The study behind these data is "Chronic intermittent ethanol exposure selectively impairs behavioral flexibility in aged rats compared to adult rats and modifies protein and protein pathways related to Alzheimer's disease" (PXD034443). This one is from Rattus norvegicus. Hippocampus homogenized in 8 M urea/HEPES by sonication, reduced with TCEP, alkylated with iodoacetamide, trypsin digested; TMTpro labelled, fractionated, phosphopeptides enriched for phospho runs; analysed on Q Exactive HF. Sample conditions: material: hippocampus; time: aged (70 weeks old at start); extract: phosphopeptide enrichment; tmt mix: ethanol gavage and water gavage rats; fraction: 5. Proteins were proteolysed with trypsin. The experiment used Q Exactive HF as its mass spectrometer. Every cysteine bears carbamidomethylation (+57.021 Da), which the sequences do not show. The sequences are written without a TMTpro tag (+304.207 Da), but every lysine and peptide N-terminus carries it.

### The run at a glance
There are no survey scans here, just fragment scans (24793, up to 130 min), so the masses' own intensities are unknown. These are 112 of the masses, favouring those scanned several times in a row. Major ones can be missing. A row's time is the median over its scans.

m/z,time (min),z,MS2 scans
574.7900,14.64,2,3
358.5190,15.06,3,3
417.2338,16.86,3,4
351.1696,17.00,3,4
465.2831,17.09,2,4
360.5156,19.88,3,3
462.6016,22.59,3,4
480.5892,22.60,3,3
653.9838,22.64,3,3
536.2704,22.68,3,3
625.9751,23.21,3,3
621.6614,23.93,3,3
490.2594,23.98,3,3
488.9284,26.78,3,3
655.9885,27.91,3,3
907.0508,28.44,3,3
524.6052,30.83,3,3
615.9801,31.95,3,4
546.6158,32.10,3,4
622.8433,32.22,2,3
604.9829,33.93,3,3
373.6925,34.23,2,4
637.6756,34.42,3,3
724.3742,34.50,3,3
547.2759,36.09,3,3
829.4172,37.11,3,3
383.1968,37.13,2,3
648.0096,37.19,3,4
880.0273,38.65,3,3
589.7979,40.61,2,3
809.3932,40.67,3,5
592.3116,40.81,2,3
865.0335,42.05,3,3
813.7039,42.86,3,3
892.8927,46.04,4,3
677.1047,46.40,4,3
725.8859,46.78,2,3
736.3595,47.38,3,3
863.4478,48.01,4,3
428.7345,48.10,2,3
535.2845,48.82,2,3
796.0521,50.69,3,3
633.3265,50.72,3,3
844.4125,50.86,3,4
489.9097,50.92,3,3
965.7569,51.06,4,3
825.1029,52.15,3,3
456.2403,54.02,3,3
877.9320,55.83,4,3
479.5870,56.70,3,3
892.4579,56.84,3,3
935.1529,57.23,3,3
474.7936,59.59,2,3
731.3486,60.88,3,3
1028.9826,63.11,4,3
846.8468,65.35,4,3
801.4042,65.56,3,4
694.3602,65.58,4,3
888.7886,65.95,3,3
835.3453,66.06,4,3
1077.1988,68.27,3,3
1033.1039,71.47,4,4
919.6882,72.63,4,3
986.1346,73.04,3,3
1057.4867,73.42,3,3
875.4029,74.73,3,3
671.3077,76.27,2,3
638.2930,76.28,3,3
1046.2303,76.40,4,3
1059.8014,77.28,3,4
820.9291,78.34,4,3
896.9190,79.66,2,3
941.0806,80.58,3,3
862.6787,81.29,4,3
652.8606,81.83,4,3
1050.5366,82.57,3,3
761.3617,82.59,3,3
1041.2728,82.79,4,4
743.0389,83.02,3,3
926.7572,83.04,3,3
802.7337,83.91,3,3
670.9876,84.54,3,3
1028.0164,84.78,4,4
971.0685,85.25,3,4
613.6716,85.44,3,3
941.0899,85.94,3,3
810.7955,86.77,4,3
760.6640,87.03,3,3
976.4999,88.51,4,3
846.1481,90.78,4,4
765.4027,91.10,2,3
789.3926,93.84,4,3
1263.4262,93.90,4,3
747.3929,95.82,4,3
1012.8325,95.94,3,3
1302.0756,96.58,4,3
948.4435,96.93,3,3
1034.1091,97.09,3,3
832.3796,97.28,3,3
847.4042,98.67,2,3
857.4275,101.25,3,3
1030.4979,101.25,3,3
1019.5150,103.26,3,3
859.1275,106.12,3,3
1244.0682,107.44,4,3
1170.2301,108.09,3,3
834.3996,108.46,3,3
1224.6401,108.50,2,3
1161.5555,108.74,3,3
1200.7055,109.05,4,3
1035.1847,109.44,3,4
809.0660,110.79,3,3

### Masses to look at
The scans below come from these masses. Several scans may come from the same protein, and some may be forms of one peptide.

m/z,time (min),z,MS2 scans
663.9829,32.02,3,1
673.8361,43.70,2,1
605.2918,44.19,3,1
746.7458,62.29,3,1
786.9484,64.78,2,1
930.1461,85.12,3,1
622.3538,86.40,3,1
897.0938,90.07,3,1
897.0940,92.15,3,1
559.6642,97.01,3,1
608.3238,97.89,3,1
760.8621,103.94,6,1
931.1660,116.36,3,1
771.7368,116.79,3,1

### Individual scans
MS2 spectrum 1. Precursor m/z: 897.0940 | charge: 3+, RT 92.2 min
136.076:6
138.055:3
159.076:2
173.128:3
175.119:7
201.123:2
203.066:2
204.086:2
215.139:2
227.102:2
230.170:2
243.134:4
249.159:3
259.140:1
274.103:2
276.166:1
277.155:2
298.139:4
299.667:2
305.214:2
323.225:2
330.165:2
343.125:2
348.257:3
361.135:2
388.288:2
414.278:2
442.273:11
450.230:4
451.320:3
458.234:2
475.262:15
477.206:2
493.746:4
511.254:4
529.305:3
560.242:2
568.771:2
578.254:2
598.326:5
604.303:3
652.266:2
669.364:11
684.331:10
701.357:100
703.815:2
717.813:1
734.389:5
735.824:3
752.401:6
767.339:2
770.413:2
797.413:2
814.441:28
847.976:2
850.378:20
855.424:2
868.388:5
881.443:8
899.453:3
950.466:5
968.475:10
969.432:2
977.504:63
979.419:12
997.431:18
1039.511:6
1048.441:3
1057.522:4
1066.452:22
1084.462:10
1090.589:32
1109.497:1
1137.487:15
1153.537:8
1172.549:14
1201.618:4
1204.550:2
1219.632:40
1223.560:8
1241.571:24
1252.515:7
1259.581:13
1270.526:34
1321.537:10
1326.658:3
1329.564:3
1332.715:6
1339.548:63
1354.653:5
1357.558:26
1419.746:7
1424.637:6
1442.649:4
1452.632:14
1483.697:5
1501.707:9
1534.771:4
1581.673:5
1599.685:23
Explained peaks: 175.119 is y1 +R, 276.166 is y2 +T, 475.262 is y4 +AQ, 604.303 is y5 +E, 701.357 is y6 +P, 814.441 is y7 +I, 977.504 is y8 +Y, 1090.589 is y9 +I, 1219.632 is y10 +E, 1332.715 is y11 +I, 1419.746 is y12 +S, 1534.771 is y13 +D, 442.273 is b1 +H, 529.305 is b2 +S, 767.339 is b4 +S(ph)A, 868.388 is b5 +T, 997.431 is b6 +E, 1084.462 is b7 +S, 578.254 is b8++ +A, 1270.526 is b9 +D, 1357.558 is b10 +S, 735.824 is b11++ +I, 1599.685 is b12 +E, 259.140 is y2-NH3, 458.234 is y4-NH3, 684.331 is y6-NH3, 797.413 is y7-NH3, 1201.618 is y10-H2O, 598.326 is b3-H3PO4, 299.667 is b3-H3PO4++, 669.364 is b4-H3PO4, 770.413 is b5-H3PO4, 850.378 is b5-H2O, 899.453 is b6-H3PO4, 979.419 is b6-H2O, 450.230 is b6-H3PO4++, 1066.452 is b7-H2O, 493.746 is b7-H3PO4++, 1057.522 is b8-H3PO4, 1137.487 is b8-H2O, 1172.549 is b9-H3PO4, 1252.515 is b9-H2O, 1259.581 is b10-H3PO4, 1339.548 is b10-H2O, 1452.632 is b11-H2O, 1501.707 is b12-H3PO4, 1581.673 is b12-H2O, 414.278 is a1, 969.432 is a6, 1329.564 is a10, 159.076 is internal SA, 173.128 is internal SI-CO, 201.123 is internal SI, 203.066 is internal DS, 215.139 is internal IE-CO, 227.102 is internal PE, 243.134 is internal IE, 249.159 is internal IY-CO, 274.103 is internal SAD, 277.155 is internal IY, 298.139 is internal PEA, 330.165 is internal SIE, 361.135 is internal SADS, 136.076 is immonium Y, 305.214 is tag ion
Rank 1: HSS(ph)ATESADSIEIYIPEAQTR, 90% / HS(ph)SATESADSIEIYIPEAQTR, 5%
These differ only in where the modification sits.
Source protein: Disks large-associated protein 3 (Dlgap3, P97838)

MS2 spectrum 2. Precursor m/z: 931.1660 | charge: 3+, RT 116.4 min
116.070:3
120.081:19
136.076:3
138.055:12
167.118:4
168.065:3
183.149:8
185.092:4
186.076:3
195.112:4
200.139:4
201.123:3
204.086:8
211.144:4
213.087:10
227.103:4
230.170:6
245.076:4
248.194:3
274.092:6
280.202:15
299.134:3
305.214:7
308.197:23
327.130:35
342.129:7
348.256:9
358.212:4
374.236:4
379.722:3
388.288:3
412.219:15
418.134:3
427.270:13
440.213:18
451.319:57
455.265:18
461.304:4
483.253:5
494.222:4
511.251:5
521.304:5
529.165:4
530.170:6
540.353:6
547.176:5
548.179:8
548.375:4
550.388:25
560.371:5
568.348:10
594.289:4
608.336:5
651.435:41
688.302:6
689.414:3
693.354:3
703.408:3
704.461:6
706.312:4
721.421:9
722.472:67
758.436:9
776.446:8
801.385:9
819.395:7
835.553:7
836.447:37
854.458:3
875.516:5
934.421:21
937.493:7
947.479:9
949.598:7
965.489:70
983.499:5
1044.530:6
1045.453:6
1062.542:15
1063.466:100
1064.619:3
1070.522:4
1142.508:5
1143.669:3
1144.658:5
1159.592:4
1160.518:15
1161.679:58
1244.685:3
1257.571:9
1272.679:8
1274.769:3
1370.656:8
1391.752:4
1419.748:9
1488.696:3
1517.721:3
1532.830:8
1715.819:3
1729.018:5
Explained peaks: 451.319 is y1 +K, 550.388 is y2 +V, 651.435 is y3 +T, 722.472 is y4 +A, 835.553 is y5 +I, 949.598 is y6 +N, 1064.619 is y7 +D, 1161.679 is y8 +P, 1274.769 is y9 +I, 1729.018 is y13, 706.312 is b3 +S(ph)FS, 819.395 is b4 +L, 934.421 is b5 +D, 1063.466 is b6 +E, 1160.518 is b7 +P, 1257.571 is b8 +P, 1370.656 is b9 +L, 1517.721 is b10 +F, 704.461 is y4-H2O, 1143.669 is y8-H2O, 1144.658 is y8-NH3, 521.304 is b2-H3PO4, 608.336 is b3-H3PO4, 688.302 is b3-H2O, 721.421 is b4-H3PO4, 801.385 is b4-H2O, 836.447 is b5-H3PO4, 965.489 is b6-H3PO4, 1045.453 is b6-H2O, 1062.542 is b7-H3PO4, 1142.508 is b7-H2O, 1159.592 is b8-H3PO4, 1272.679 is b9-H3PO4, 1419.748 is b10-H3PO4, 1532.830 is b11-H3PO4, 167.118 is internal PP-CO, 183.149 is internal PL-CO, 185.092 is internal PD-CO, 195.112 is internal PP, 201.123 is internal SL, 211.144 is internal PL, 213.087 is internal PD, 227.103 is internal EP, 245.076 is internal DE, 308.197 is internal PPL, 327.130 is internal PDN, 342.129 is internal DEP, 358.212 is internal PLF, 440.213 is internal IPDN, 455.265 is internal PPLF, 511.251 is internal PDNIA, 568.348 is internal PPLFI, 120.081 is immonium F, 305.214 is tag ion
Rank 1: S(ph)FSLDEPPLFIPDNIATVK, 98%
Source protein: PHD finger protein 3 (Phf3, D3ZKI5)
Another precursor seems to contribute: GVVESVVTIEDDFITVVQTTTDEGELGSHSVR [z=4] - 461.304 is b2, 560.371 is b3, 689.414 is b4, 776.446 is b5, 875.516 is b6, 1070.522 is y10, 1488.696 is y14, 1715.819 is y16

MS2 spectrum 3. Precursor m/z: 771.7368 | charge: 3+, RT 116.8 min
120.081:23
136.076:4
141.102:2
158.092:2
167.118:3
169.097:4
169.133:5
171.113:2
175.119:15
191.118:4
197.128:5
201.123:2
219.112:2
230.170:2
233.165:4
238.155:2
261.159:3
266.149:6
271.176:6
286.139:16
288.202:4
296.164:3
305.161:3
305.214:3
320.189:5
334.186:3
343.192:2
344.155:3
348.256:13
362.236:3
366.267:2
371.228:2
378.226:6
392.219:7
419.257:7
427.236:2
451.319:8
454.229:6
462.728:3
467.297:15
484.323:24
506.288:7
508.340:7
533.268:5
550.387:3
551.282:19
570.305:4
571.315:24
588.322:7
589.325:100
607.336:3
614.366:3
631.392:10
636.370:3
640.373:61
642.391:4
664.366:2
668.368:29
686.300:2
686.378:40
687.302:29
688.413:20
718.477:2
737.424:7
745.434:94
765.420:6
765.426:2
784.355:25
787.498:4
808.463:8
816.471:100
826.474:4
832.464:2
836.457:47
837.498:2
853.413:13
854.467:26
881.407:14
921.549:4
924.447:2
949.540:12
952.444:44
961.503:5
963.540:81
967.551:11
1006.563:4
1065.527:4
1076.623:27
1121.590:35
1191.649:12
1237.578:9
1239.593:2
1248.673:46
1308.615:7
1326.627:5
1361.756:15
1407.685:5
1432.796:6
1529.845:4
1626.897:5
Explained peaks: 175.119 is y1 +R, 288.202 is y2 +L, 484.323 is y4 +PV, 631.392 is y5 +F, 688.413 is y6 +G, 745.434 is y7 +G, 816.471 is y8 +A, 963.540 is y9 +F, 1076.623 is y10 +L, 1191.649 is y11 +D, 1248.673 is y12 +G, 1361.756 is y13 +L, 1432.796 is y14 +A, 1529.845 is y15 +P, 765.426 is y15++, 1626.897 is y16 +P, 362.236 is b1 +G, 419.257 is b2 +G, 506.288 is b3 +S, 687.302 is b4 +T(ph), 784.355 is b5 +P, 881.407 is b6 +P, 952.444 is b7 +A, 1065.527 is b8 +L, 1237.578 is b10 +GD, 158.092 is y1-NH3, 271.176 is y2-NH3, 467.297 is y4-NH3, 614.366 is y5-NH3, 589.325 is b4-H3PO4, 686.378 is b5-H3PO4, 854.467 is b7-H3PO4, 967.551 is b8-H3PO4, 853.413 is a6, 924.447 is a7, 141.102 is internal PA-CO, 169.097 is internal PA, 169.133 is internal PV-CO, 171.113 is internal LG, 191.118 is internal FA-CO, 197.128 is internal PV, 219.112 is internal FA, 233.165 is internal LF-CO, 261.159 is internal LF, 266.149 is internal PPA, 286.139 is internal LGD, 454.229 is internal PALGD, 551.282 is internal PPALGD, 120.081 is immonium F, 305.214 is tag ion
Rank 1: GGST(ph)PPALGDLFAGGFPVLR, 95%
Source protein: WAS/WASL-interacting protein family member 3 (Wipf3, Q9Z0G8)

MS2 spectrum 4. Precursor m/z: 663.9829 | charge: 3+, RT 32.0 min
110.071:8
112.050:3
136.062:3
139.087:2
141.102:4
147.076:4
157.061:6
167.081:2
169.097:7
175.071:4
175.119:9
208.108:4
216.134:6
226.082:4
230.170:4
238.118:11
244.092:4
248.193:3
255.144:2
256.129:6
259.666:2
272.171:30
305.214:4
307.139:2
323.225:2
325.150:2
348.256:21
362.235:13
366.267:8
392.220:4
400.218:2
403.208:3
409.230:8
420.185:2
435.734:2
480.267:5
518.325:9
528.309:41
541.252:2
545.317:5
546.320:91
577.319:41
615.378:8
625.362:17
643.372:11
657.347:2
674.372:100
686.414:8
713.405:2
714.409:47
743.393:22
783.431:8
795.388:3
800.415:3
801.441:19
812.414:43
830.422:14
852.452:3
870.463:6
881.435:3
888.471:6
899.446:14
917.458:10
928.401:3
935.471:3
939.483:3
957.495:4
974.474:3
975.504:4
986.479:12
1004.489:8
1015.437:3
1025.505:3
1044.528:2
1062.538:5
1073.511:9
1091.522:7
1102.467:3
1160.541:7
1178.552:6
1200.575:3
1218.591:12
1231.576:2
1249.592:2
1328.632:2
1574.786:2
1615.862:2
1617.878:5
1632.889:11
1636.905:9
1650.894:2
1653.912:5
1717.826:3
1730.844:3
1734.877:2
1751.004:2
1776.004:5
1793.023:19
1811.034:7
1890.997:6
Explained peaks: 175.119 is y1 +R, 272.171 is y2 +P, 409.230 is y3 +H, 480.267 is y4 +A, 577.319 is y5 +P, 674.372 is y6 +P, 928.401 is y8 +SS(ph), 1015.437 is y9 +S, 1102.467 is y10 +S, 362.235 is b1 +G, 546.320 is b3 +PS, 643.372 is b4 +P, 714.409 is b5 +A, 801.441 is b6 +S, 888.471 is b7 +S, 975.504 is b8 +S, 1062.538 is b9 +S, 255.144 is y2-NH3, 657.347 is y6-NH3, 743.393 is y7-H3PO4, 830.422 is y8-H3PO4, 917.458 is y9-H3PO4, 1004.489 is y10-H3PO4, 1091.522 is y11-H3PO4, 1178.552 is y12-H3PO4, 1249.592 is y13-H3PO4, 528.309 is b3-H2O, 625.362 is b4-H2O, 783.431 is b6-H2O, 870.463 is b7-H2O, 957.495 is b8-H2O, 1044.528 is b9-H2O, 1218.591 is b11-H3PO4, 518.325 is a3, 615.378 is a4, 686.414 is a5, 141.102 is internal PA-CO, 147.076 is internal SS-CO, 157.061 is internal SS-H2O, 169.097 is internal PA, 175.071 is internal SS, 238.118 is internal SPA-H2O, 256.129 is internal SPA, 403.208 is internal PPAH, 110.071 is immonium H, 305.214 is tag ion
Rank 1: GPSPASSSSSS(ph)PPAHPR, 98%
Source protein: Rho GTPase-activating protein 33 (Arhgap33, D4A9G6)

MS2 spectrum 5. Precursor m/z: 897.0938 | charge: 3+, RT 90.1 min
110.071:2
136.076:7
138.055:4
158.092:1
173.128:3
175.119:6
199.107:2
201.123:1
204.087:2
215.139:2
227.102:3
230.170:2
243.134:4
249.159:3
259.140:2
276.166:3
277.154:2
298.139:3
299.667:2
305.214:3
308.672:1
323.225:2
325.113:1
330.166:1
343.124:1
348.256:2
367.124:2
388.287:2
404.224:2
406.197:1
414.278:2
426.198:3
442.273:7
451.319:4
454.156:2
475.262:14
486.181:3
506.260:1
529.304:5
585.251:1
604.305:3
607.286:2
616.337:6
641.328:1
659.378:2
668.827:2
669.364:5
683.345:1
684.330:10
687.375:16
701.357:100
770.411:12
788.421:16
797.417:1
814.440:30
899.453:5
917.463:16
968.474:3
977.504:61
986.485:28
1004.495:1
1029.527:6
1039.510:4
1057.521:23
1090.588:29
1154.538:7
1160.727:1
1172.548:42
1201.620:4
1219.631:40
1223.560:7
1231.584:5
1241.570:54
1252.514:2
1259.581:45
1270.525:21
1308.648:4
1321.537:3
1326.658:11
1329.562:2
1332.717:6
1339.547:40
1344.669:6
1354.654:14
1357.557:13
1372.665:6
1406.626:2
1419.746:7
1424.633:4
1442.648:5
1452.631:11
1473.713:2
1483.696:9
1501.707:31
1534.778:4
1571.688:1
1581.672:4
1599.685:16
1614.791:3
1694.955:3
The same precursor as scan 1, but 2 min earlier. A modification may sit on another residue here, which would move the fragments between the two sites. Shared peaks include scan 1's y6, y7, y8, y9, y10, y11, y12 and y13.
Explained peaks: 175.119 is y1 +R, 276.166 is y2 +T, 404.224 is y3 +Q, 475.262 is y4 +A, 604.305 is y5 +E, 701.357 is y6 +P, 814.440 is y7 +I, 977.504 is y8 +Y, 1090.588 is y9 +I, 1219.631 is y10 +E, 1332.717 is y11 +I, 1419.746 is y12 +S, 1534.778 is y13 +D, 442.273 is b1 +H, 529.304 is b2 +S, 616.337 is b3 +S, 308.672 is b3++, 687.375 is b4 +A, 788.421 is b5 +T, 917.463 is b6 +E, 1270.525 is b9 +S(ph)AD, 1357.557 is b10 +S, 1599.685 is b12 +IE, 158.092 is y1-NH3, 259.140 is y2-NH3, 683.345 is y6-H2O, 684.330 is y6-NH3, 797.417 is y7-NH3, 1201.620 is y10-H2O, 299.667 is b3-H2O++, 669.364 is b4-H2O, 770.411 is b5-H2O, 899.453 is b6-H2O, 986.485 is b7-H3PO4, 1057.521 is b8-H3PO4, 1172.548 is b9-H3PO4, 1252.514 is b9-H2O, 1259.581 is b10-H3PO4, 1339.547 is b10-H2O, 1372.665 is b11-H3PO4, 1452.631 is b11-H2O, 1501.707 is b12-H3PO4, 1581.672 is b12-H2O, 1614.791 is b13-H3PO4, 414.278 is a1, 659.378 is a4, 1329.562 is a10, 1571.688 is a12, 173.128 is internal SI-CO, 199.107 is internal PE-CO, 201.123 is internal SI, 215.139 is internal IE-CO, 227.102 is internal PE, 243.134 is internal IE, 249.159 is internal IY-CO, 277.154 is internal IY, 298.139 is internal PEA, 330.166 is internal SIE, 406.197 is internal EIY, 426.198 is internal PEAQ, 110.071 is immonium H, 136.076 is immonium Y, 305.214 is tag ion
Rank 1: HSSATES(ph)ADSIEIYIPEAQTR, 99%
Source protein: Disks large-associated protein 3 (Dlgap3, P97838)

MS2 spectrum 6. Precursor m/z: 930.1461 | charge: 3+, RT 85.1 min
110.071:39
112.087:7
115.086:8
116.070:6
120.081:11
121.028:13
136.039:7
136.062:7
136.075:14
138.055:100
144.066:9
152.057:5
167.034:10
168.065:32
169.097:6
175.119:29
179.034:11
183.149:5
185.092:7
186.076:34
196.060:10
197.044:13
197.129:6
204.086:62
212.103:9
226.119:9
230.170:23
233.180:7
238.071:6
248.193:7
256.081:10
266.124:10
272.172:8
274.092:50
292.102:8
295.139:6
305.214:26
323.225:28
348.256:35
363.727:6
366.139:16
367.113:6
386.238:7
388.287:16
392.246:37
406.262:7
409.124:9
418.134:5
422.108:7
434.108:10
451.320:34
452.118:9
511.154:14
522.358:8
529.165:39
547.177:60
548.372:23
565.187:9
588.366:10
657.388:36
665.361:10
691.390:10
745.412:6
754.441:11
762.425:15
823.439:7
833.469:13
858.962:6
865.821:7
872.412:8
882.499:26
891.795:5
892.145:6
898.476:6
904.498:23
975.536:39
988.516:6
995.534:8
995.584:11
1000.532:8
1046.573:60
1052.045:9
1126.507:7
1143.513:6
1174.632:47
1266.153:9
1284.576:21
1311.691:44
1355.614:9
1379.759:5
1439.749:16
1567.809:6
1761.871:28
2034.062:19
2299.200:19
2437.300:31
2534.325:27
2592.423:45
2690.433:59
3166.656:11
Explained peaks: 175.119 is y1 +R, 691.390 is y5, 762.425 is y6 +A, 833.469 is y7 +A, 904.498 is y8 +A, 975.536 is y9 +A, 1046.573 is y10 +A, 1174.632 is y11 +Q, 1311.691 is y12 +H, 1439.749 is y13 +Q, 1567.809 is y14 +Q, 2034.062 is y18, 392.246 is b1 +S, 588.366 is b3 +PV, 1052.045 is y19-H3PO4++, 2299.200 is y21-H3PO4, 657.388 is b4-H3PO4, 754.441 is b5-H3PO4, 882.499 is b6-H3PO4, 995.584 is b7-H3PO4, 1379.759 is b10-H3PO4, 1000.532 is b17-H3PO4++, 110.071 is immonium H, 112.087 is immonium R-NH3, 120.081 is immonium F, 305.214 is tag ion
Rank 1: SPVS(ph)PQLQQQHQAAAAAFLQQR, 99%
Source protein: Cytoplasmic polyadenylation element binding protein 2 (Cpeb2, A0ABK0LST5)

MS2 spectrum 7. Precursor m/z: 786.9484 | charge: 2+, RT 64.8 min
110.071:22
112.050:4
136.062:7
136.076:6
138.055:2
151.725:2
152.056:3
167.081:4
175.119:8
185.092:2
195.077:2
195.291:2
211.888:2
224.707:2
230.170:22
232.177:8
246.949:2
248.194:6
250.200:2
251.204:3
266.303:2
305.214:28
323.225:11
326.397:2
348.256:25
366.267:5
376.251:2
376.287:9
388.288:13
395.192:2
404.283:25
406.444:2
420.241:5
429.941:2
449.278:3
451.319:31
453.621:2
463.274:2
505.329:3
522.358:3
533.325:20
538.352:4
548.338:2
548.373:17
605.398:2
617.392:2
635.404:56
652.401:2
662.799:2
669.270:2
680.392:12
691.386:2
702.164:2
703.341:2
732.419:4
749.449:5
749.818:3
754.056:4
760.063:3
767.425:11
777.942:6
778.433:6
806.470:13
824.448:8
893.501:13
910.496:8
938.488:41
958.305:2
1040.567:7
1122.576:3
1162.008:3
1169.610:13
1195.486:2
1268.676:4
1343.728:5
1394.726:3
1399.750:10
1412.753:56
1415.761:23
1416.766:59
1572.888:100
Explained peaks: 451.319 is y1 +K, 538.352 is y2 +S, 635.404 is y3 +P, 749.449 is y4 +N, 806.470 is y5 +G, 893.501 is y6 +S, 1040.567 is y7 +F, 1169.610 is y8 +E, 404.283 is b1 +V, 533.325 is b2 +E, 680.392 is b3 +F, 767.425 is b4 +S, 824.448 is b5 +G, 938.488 is b6 +N, 1122.576 is b8 +PS, 617.392 is y3-H2O, 732.419 is y4-NH3, 376.287 is a1, 505.329 is a2, 652.401 is a3, 910.496 is a6, 777.942 is precursor-H2O++, 778.433 is precursor-NH3++, 1572.888 is precursor, 305.214 is tag ion
Rank 1: VEFSGNPSK, 99%
Source protein: Sodium channel regulatory subunit beta-2 (Scn2b, P54900)

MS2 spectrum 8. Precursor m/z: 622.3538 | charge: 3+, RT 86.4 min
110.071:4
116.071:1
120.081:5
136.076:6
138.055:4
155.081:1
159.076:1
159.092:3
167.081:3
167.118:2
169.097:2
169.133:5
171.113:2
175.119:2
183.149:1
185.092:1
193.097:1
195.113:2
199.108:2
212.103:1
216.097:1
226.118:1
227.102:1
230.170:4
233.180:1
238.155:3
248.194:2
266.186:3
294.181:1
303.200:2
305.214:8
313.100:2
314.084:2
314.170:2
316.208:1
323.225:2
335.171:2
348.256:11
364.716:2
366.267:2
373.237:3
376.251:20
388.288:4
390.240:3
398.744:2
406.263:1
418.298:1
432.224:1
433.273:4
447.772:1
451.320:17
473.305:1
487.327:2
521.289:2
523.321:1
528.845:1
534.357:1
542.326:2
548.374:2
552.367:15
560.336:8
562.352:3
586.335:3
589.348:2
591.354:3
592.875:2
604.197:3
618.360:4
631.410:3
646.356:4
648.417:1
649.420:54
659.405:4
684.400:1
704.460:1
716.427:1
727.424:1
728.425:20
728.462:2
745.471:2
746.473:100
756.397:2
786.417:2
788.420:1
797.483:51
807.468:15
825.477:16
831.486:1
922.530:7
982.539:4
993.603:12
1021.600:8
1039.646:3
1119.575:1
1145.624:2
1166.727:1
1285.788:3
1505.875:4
Explained peaks: 451.320 is y1 +K, 552.367 is y2 +T, 649.420 is y3 +P, 746.473 is y4 +P, 1039.646 is y7 +PPV, 376.251 is b1 +A, 473.305 is b2 +P, 560.336 is b3 +S, 659.405 is b4 +V, 1119.575 is b8, 534.357 is y2-H2O, 631.410 is y3-H2O, 316.208 is y3-H2O++, 728.462 is y4-H2O, 542.326 is b3-H2O, 728.425 is b5-H3PO4, 825.477 is b6-H3PO4, 922.530 is b7-H3PO4, 1021.600 is b8-H3PO4, 348.256 is a1, 167.081 is internal PS-H2O, 167.118 is internal PP-CO, 171.113 is internal PT-CO, 185.092 is internal PS, 195.113 is internal PP, 199.108 is internal PT, 294.181 is internal PPV, 305.214 is tag ion
Rank 1: APSVS(ph)PPVPPTK, 99%
Source protein: WAS/WASL-interacting protein family member 3 (Wipf3, Q9Z0G8)

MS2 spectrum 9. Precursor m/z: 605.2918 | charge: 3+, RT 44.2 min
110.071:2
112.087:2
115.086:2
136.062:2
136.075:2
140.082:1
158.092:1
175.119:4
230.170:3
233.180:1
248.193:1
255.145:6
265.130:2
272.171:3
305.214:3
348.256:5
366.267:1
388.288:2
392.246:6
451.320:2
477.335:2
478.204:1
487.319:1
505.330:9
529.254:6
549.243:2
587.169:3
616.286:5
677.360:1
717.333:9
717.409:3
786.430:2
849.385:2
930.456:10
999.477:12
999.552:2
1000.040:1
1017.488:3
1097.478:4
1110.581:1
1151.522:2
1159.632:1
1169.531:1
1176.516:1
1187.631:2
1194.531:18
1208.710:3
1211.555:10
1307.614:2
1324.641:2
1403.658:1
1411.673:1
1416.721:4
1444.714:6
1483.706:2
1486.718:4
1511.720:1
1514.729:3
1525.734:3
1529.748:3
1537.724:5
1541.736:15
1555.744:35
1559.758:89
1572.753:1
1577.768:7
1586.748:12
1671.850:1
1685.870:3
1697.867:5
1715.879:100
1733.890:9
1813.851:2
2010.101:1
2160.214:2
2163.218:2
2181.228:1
Explained peaks: 175.119 is y1 +R, 272.171 is y2 +P, 529.254 is y4 +PC, 265.130 is y4++, 616.286 is y5 +S, 717.333 is y6 +T, 930.456 is y8 +GR, 392.246 is b1 +S, 505.330 is b2 +L, 717.409 is b4 +PD, 158.092 is y1-NH3, 255.145 is y2-NH3, 999.477 is y9-H3PO4, 1211.555 is y11-H3PO4, 1324.641 is y12-H3PO4, 487.319 is b2-H2O, 786.430 is b5-H3PO4, 999.552 is b7-H3PO4, 1187.631 is b9-H3PO4, 1444.714 is b11-H3PO4, 477.335 is a2, 1813.851 is precursor, 112.087 is immonium R-NH3, 305.214 is tag ion
Rank 1: SLPDS(ph)GRTSPCPR, 99%
Source protein: Disks large-associated protein 3 (Dlgap3, P97838)

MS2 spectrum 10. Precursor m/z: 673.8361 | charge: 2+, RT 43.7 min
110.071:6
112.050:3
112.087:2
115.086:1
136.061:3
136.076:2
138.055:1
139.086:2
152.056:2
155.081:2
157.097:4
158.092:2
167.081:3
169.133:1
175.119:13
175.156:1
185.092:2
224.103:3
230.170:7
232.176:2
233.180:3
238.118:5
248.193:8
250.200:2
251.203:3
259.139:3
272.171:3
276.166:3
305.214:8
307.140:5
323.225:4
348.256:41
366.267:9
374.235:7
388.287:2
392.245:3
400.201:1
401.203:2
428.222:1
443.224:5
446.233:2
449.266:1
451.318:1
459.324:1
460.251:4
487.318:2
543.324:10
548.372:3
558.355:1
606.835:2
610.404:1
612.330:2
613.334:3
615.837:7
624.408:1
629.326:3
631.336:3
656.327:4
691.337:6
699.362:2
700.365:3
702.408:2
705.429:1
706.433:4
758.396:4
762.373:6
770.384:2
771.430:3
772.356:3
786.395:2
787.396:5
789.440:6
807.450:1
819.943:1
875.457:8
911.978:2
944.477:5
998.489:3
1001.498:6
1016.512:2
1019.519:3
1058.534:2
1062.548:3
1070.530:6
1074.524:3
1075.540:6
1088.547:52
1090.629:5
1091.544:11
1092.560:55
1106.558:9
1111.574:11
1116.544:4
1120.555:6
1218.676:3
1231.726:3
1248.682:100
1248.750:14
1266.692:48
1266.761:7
Explained peaks: 175.119 is y1 +R, 276.166 is y2 +T, 460.251 is y4 +PS, 691.337 is y7 +GSS, 762.373 is y8 +A, 875.457 is y9 +L, 656.327 is b3 +S(ph)LA, 158.092 is y1-NH3, 259.139 is y2-NH3, 443.224 is y4-NH3, 487.318 is b2-H3PO4, 558.355 is b3-H3PO4, 702.408 is b5-H3PO4, 789.440 is b6-H3PO4, 112.087 is immonium R-NH3, 305.214 is tag ion
Rank 1: S(ph)LAGSSPSTR, 90%
Source protein: Rho GTPase-activating protein 33 (Arhgap33, D4A9G6)

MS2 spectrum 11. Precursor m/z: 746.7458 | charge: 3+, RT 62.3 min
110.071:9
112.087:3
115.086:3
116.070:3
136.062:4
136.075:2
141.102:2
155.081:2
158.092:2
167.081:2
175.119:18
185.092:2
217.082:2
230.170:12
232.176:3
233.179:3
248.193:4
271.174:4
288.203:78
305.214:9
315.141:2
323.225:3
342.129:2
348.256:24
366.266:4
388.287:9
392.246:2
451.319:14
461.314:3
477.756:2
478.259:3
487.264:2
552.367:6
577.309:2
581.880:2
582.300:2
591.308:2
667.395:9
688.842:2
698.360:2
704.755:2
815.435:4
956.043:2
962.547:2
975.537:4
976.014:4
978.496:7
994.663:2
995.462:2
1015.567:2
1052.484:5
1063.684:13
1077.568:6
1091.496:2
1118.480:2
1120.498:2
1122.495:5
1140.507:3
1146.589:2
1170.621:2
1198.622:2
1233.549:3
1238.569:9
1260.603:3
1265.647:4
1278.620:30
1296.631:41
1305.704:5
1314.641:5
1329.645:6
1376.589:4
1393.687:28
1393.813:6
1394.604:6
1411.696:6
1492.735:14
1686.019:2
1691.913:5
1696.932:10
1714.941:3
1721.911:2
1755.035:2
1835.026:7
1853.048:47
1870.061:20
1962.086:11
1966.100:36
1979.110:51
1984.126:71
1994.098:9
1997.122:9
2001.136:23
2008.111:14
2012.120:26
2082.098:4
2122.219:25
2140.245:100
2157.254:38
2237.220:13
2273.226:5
Explained peaks: 175.119 is y1 +R, 288.203 is y2 +I, 815.435 is y7, 978.496 is y8 +Y, 1077.568 is y9 +V, 994.663 is b3 +TRK, 976.014 is b11++, 158.092 is y1-NH3, 271.174 is y2-NH3, 1146.589 is y10-H3PO4, 1063.684 is b4-H3PO4, 581.880 is b5-H3PO4++, 1853.048 is b11-H3PO4, 112.087 is immonium R-NH3, 136.075 is immonium Y, 305.214 is tag ion
Rank 1: TRKS(ph)VYGLQNDIR, 98%
Source protein: Regulator of G-protein signaling 7 (Rgs7, P49803)

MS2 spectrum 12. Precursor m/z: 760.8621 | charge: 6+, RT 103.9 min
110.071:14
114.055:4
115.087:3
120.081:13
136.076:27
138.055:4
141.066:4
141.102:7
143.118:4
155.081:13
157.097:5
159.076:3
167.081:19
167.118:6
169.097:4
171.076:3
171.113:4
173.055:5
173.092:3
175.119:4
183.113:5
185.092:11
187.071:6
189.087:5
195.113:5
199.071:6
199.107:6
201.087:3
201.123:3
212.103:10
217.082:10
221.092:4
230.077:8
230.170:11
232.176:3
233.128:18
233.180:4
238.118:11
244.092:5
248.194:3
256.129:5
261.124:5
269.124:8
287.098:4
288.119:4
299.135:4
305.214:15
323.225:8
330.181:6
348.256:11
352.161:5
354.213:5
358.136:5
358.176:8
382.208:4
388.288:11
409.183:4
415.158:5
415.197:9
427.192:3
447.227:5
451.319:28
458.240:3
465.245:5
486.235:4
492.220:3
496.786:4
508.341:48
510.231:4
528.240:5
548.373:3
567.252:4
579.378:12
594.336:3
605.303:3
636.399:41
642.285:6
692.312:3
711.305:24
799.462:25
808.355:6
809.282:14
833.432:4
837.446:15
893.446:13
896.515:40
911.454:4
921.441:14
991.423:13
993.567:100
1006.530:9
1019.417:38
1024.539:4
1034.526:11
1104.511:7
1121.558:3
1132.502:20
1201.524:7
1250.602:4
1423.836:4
Explained peaks: -
Rank 1: no reliable match

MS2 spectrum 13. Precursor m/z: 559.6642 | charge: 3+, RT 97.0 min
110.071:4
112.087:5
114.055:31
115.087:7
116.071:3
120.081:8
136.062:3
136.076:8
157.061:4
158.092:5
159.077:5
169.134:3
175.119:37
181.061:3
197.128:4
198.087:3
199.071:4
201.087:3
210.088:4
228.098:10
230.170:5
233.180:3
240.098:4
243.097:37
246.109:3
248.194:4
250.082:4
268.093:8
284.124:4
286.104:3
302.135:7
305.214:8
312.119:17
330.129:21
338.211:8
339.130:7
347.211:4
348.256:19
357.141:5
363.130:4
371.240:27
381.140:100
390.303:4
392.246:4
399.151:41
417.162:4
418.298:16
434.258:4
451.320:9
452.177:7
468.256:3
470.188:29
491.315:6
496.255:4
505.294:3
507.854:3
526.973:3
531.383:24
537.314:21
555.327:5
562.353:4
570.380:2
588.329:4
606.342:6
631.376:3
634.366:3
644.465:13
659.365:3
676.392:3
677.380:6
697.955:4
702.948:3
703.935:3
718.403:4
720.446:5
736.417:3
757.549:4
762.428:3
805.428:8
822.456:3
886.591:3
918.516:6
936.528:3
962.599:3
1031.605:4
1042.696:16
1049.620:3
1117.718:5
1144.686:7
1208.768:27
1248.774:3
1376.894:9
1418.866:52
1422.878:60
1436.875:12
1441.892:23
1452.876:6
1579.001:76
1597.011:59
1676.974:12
Explained peaks: 175.119 is y1 +R, 371.240 is y3 +PV, 418.298 is b1 +L, 531.383 is b2 +L, 644.465 is b3 +L, 757.549 is b4 +L, 886.591 is b5 +E, 1042.696 is b6 +R, 570.380 is b7++ +P, 158.092 is y1-NH3, 537.314 is y5-H3PO4, 347.211 is y6-H3PO4++, 822.456 is y7-H3PO4, 1208.768 is b8-H3PO4, 702.948 is b10-H3PO4++, 390.303 is a1, 1676.974 is precursor, 112.087 is immonium R-NH3, 305.214 is tag ion
Rank 1: LLLLERPS(ph)PVR, 99%
Source protein: RNA-binding protein 15 (Rbm15, M0R3Z8)

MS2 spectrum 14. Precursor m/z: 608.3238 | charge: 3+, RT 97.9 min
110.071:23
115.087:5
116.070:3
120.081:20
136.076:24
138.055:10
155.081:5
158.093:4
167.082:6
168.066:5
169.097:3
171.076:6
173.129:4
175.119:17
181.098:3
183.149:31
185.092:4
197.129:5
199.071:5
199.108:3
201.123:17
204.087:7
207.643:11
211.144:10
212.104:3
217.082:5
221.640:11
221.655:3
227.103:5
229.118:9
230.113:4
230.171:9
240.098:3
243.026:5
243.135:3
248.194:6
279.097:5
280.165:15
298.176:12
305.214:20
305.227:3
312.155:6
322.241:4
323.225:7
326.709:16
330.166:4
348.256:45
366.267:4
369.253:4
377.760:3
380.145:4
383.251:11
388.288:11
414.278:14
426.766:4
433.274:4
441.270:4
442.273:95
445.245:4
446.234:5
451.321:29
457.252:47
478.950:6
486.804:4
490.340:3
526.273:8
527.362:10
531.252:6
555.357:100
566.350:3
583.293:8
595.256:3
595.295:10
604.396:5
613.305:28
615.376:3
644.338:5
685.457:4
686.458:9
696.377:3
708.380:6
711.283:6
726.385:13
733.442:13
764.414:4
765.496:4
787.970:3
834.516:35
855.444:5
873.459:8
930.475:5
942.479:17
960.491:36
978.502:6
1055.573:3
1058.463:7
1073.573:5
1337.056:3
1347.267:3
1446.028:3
Explained peaks: 175.119 is y1 +R, 457.252 is y4 +PGQ, 711.283 is y6 +SS(ph), 1058.463 is y9 +SFL, 442.273 is b1 +H, 221.640 is b1++, 555.357 is b2 +L, 326.709 is b3++ +P, 765.496 is b4 +L, 383.251 is b4++, 426.766 is b5++ +S, 158.093 is y1-NH3, 526.273 is y5-H3PO4, 613.305 is y6-H3PO4, 726.385 is y7-H3PO4, 873.459 is y8-H3PO4, 960.491 is y9-H3PO4, 1073.573 is y10-H3PO4, 834.516 is b5-H2O, 414.278 is a1, 527.362 is a2, 155.081 is internal PG, 173.129 is internal LS-CO, 183.149 is internal LP-CO, 201.123 is internal LS, 211.144 is internal LP, 280.165 is internal PLS-H2O, 298.176 is internal PLS, 445.245 is internal PLSF, 110.071 is immonium H, 120.081 is immonium F, 305.214 is tag ion
Rank 1: HLPLSFLSS(ph)PGQR, 95%
Source protein: Sterol regulatory element-binding protein 2 (Srebf2, Q3T1I5)

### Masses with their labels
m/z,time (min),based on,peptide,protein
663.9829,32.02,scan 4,GPSPASSSSSS(ph)PPAHPR,Arhgap33
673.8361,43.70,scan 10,S(ph)LAGSSPSTR,Arhgap33
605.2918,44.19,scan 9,SLPDS(ph)GRTSPCPR,Dlgap3
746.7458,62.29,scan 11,TRKS(ph)VYGLQNDIR,Rgs7
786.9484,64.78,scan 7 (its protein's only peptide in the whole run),VEFSGNPSK,Scn2b (rests on one peptide)
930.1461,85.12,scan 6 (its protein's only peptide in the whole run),SPVS(ph)PQLQQQHQAAAAAFLQQR,Cpeb2 (rests on one peptide)
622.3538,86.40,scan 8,APSVS(ph)PPVPPTK,Wipf3
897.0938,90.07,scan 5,HSSATES(ph)ADSIEIYIPEAQTR,Dlgap3
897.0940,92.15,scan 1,HSS(ph)ATESADSIEIYIPEAQTR (site uncertain),Dlgap3
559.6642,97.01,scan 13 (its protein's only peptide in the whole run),LLLLERPS(ph)PVR,Rbm15 (rests on one peptide)
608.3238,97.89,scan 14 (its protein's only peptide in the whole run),HLPLSFLSS(ph)PGQR,Srebf2 (rests on one peptide)
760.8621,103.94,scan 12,unknown,-
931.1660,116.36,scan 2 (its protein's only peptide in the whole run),S(ph)FSLDEPPLFIPDNIATVK,Phf3 (rests on one peptide)
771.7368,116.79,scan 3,GGST(ph)PPALGDLFAGGFPVLR,Wipf3

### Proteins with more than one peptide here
- Scans 1, 5 and 9: 2 peptides of Disks large-associated protein 3 (Dlgap3, P97838). These scans cover residues 779-791 and 956-976 of its 977 residues.
- Scans 3 and 8: 2 peptides of WAS/WASL-interacting protein family member 3 (Wipf3, Q9Z0G8). These scans cover residues 92-111 and 204-215 of its 485 residues.
- Scans 4 and 10: 2 peptides of Rho GTPase-activating protein 33 (Arhgap33, D4A9G6). These scans cover residues 601-610 and 1246-1262 of its 1354 residues.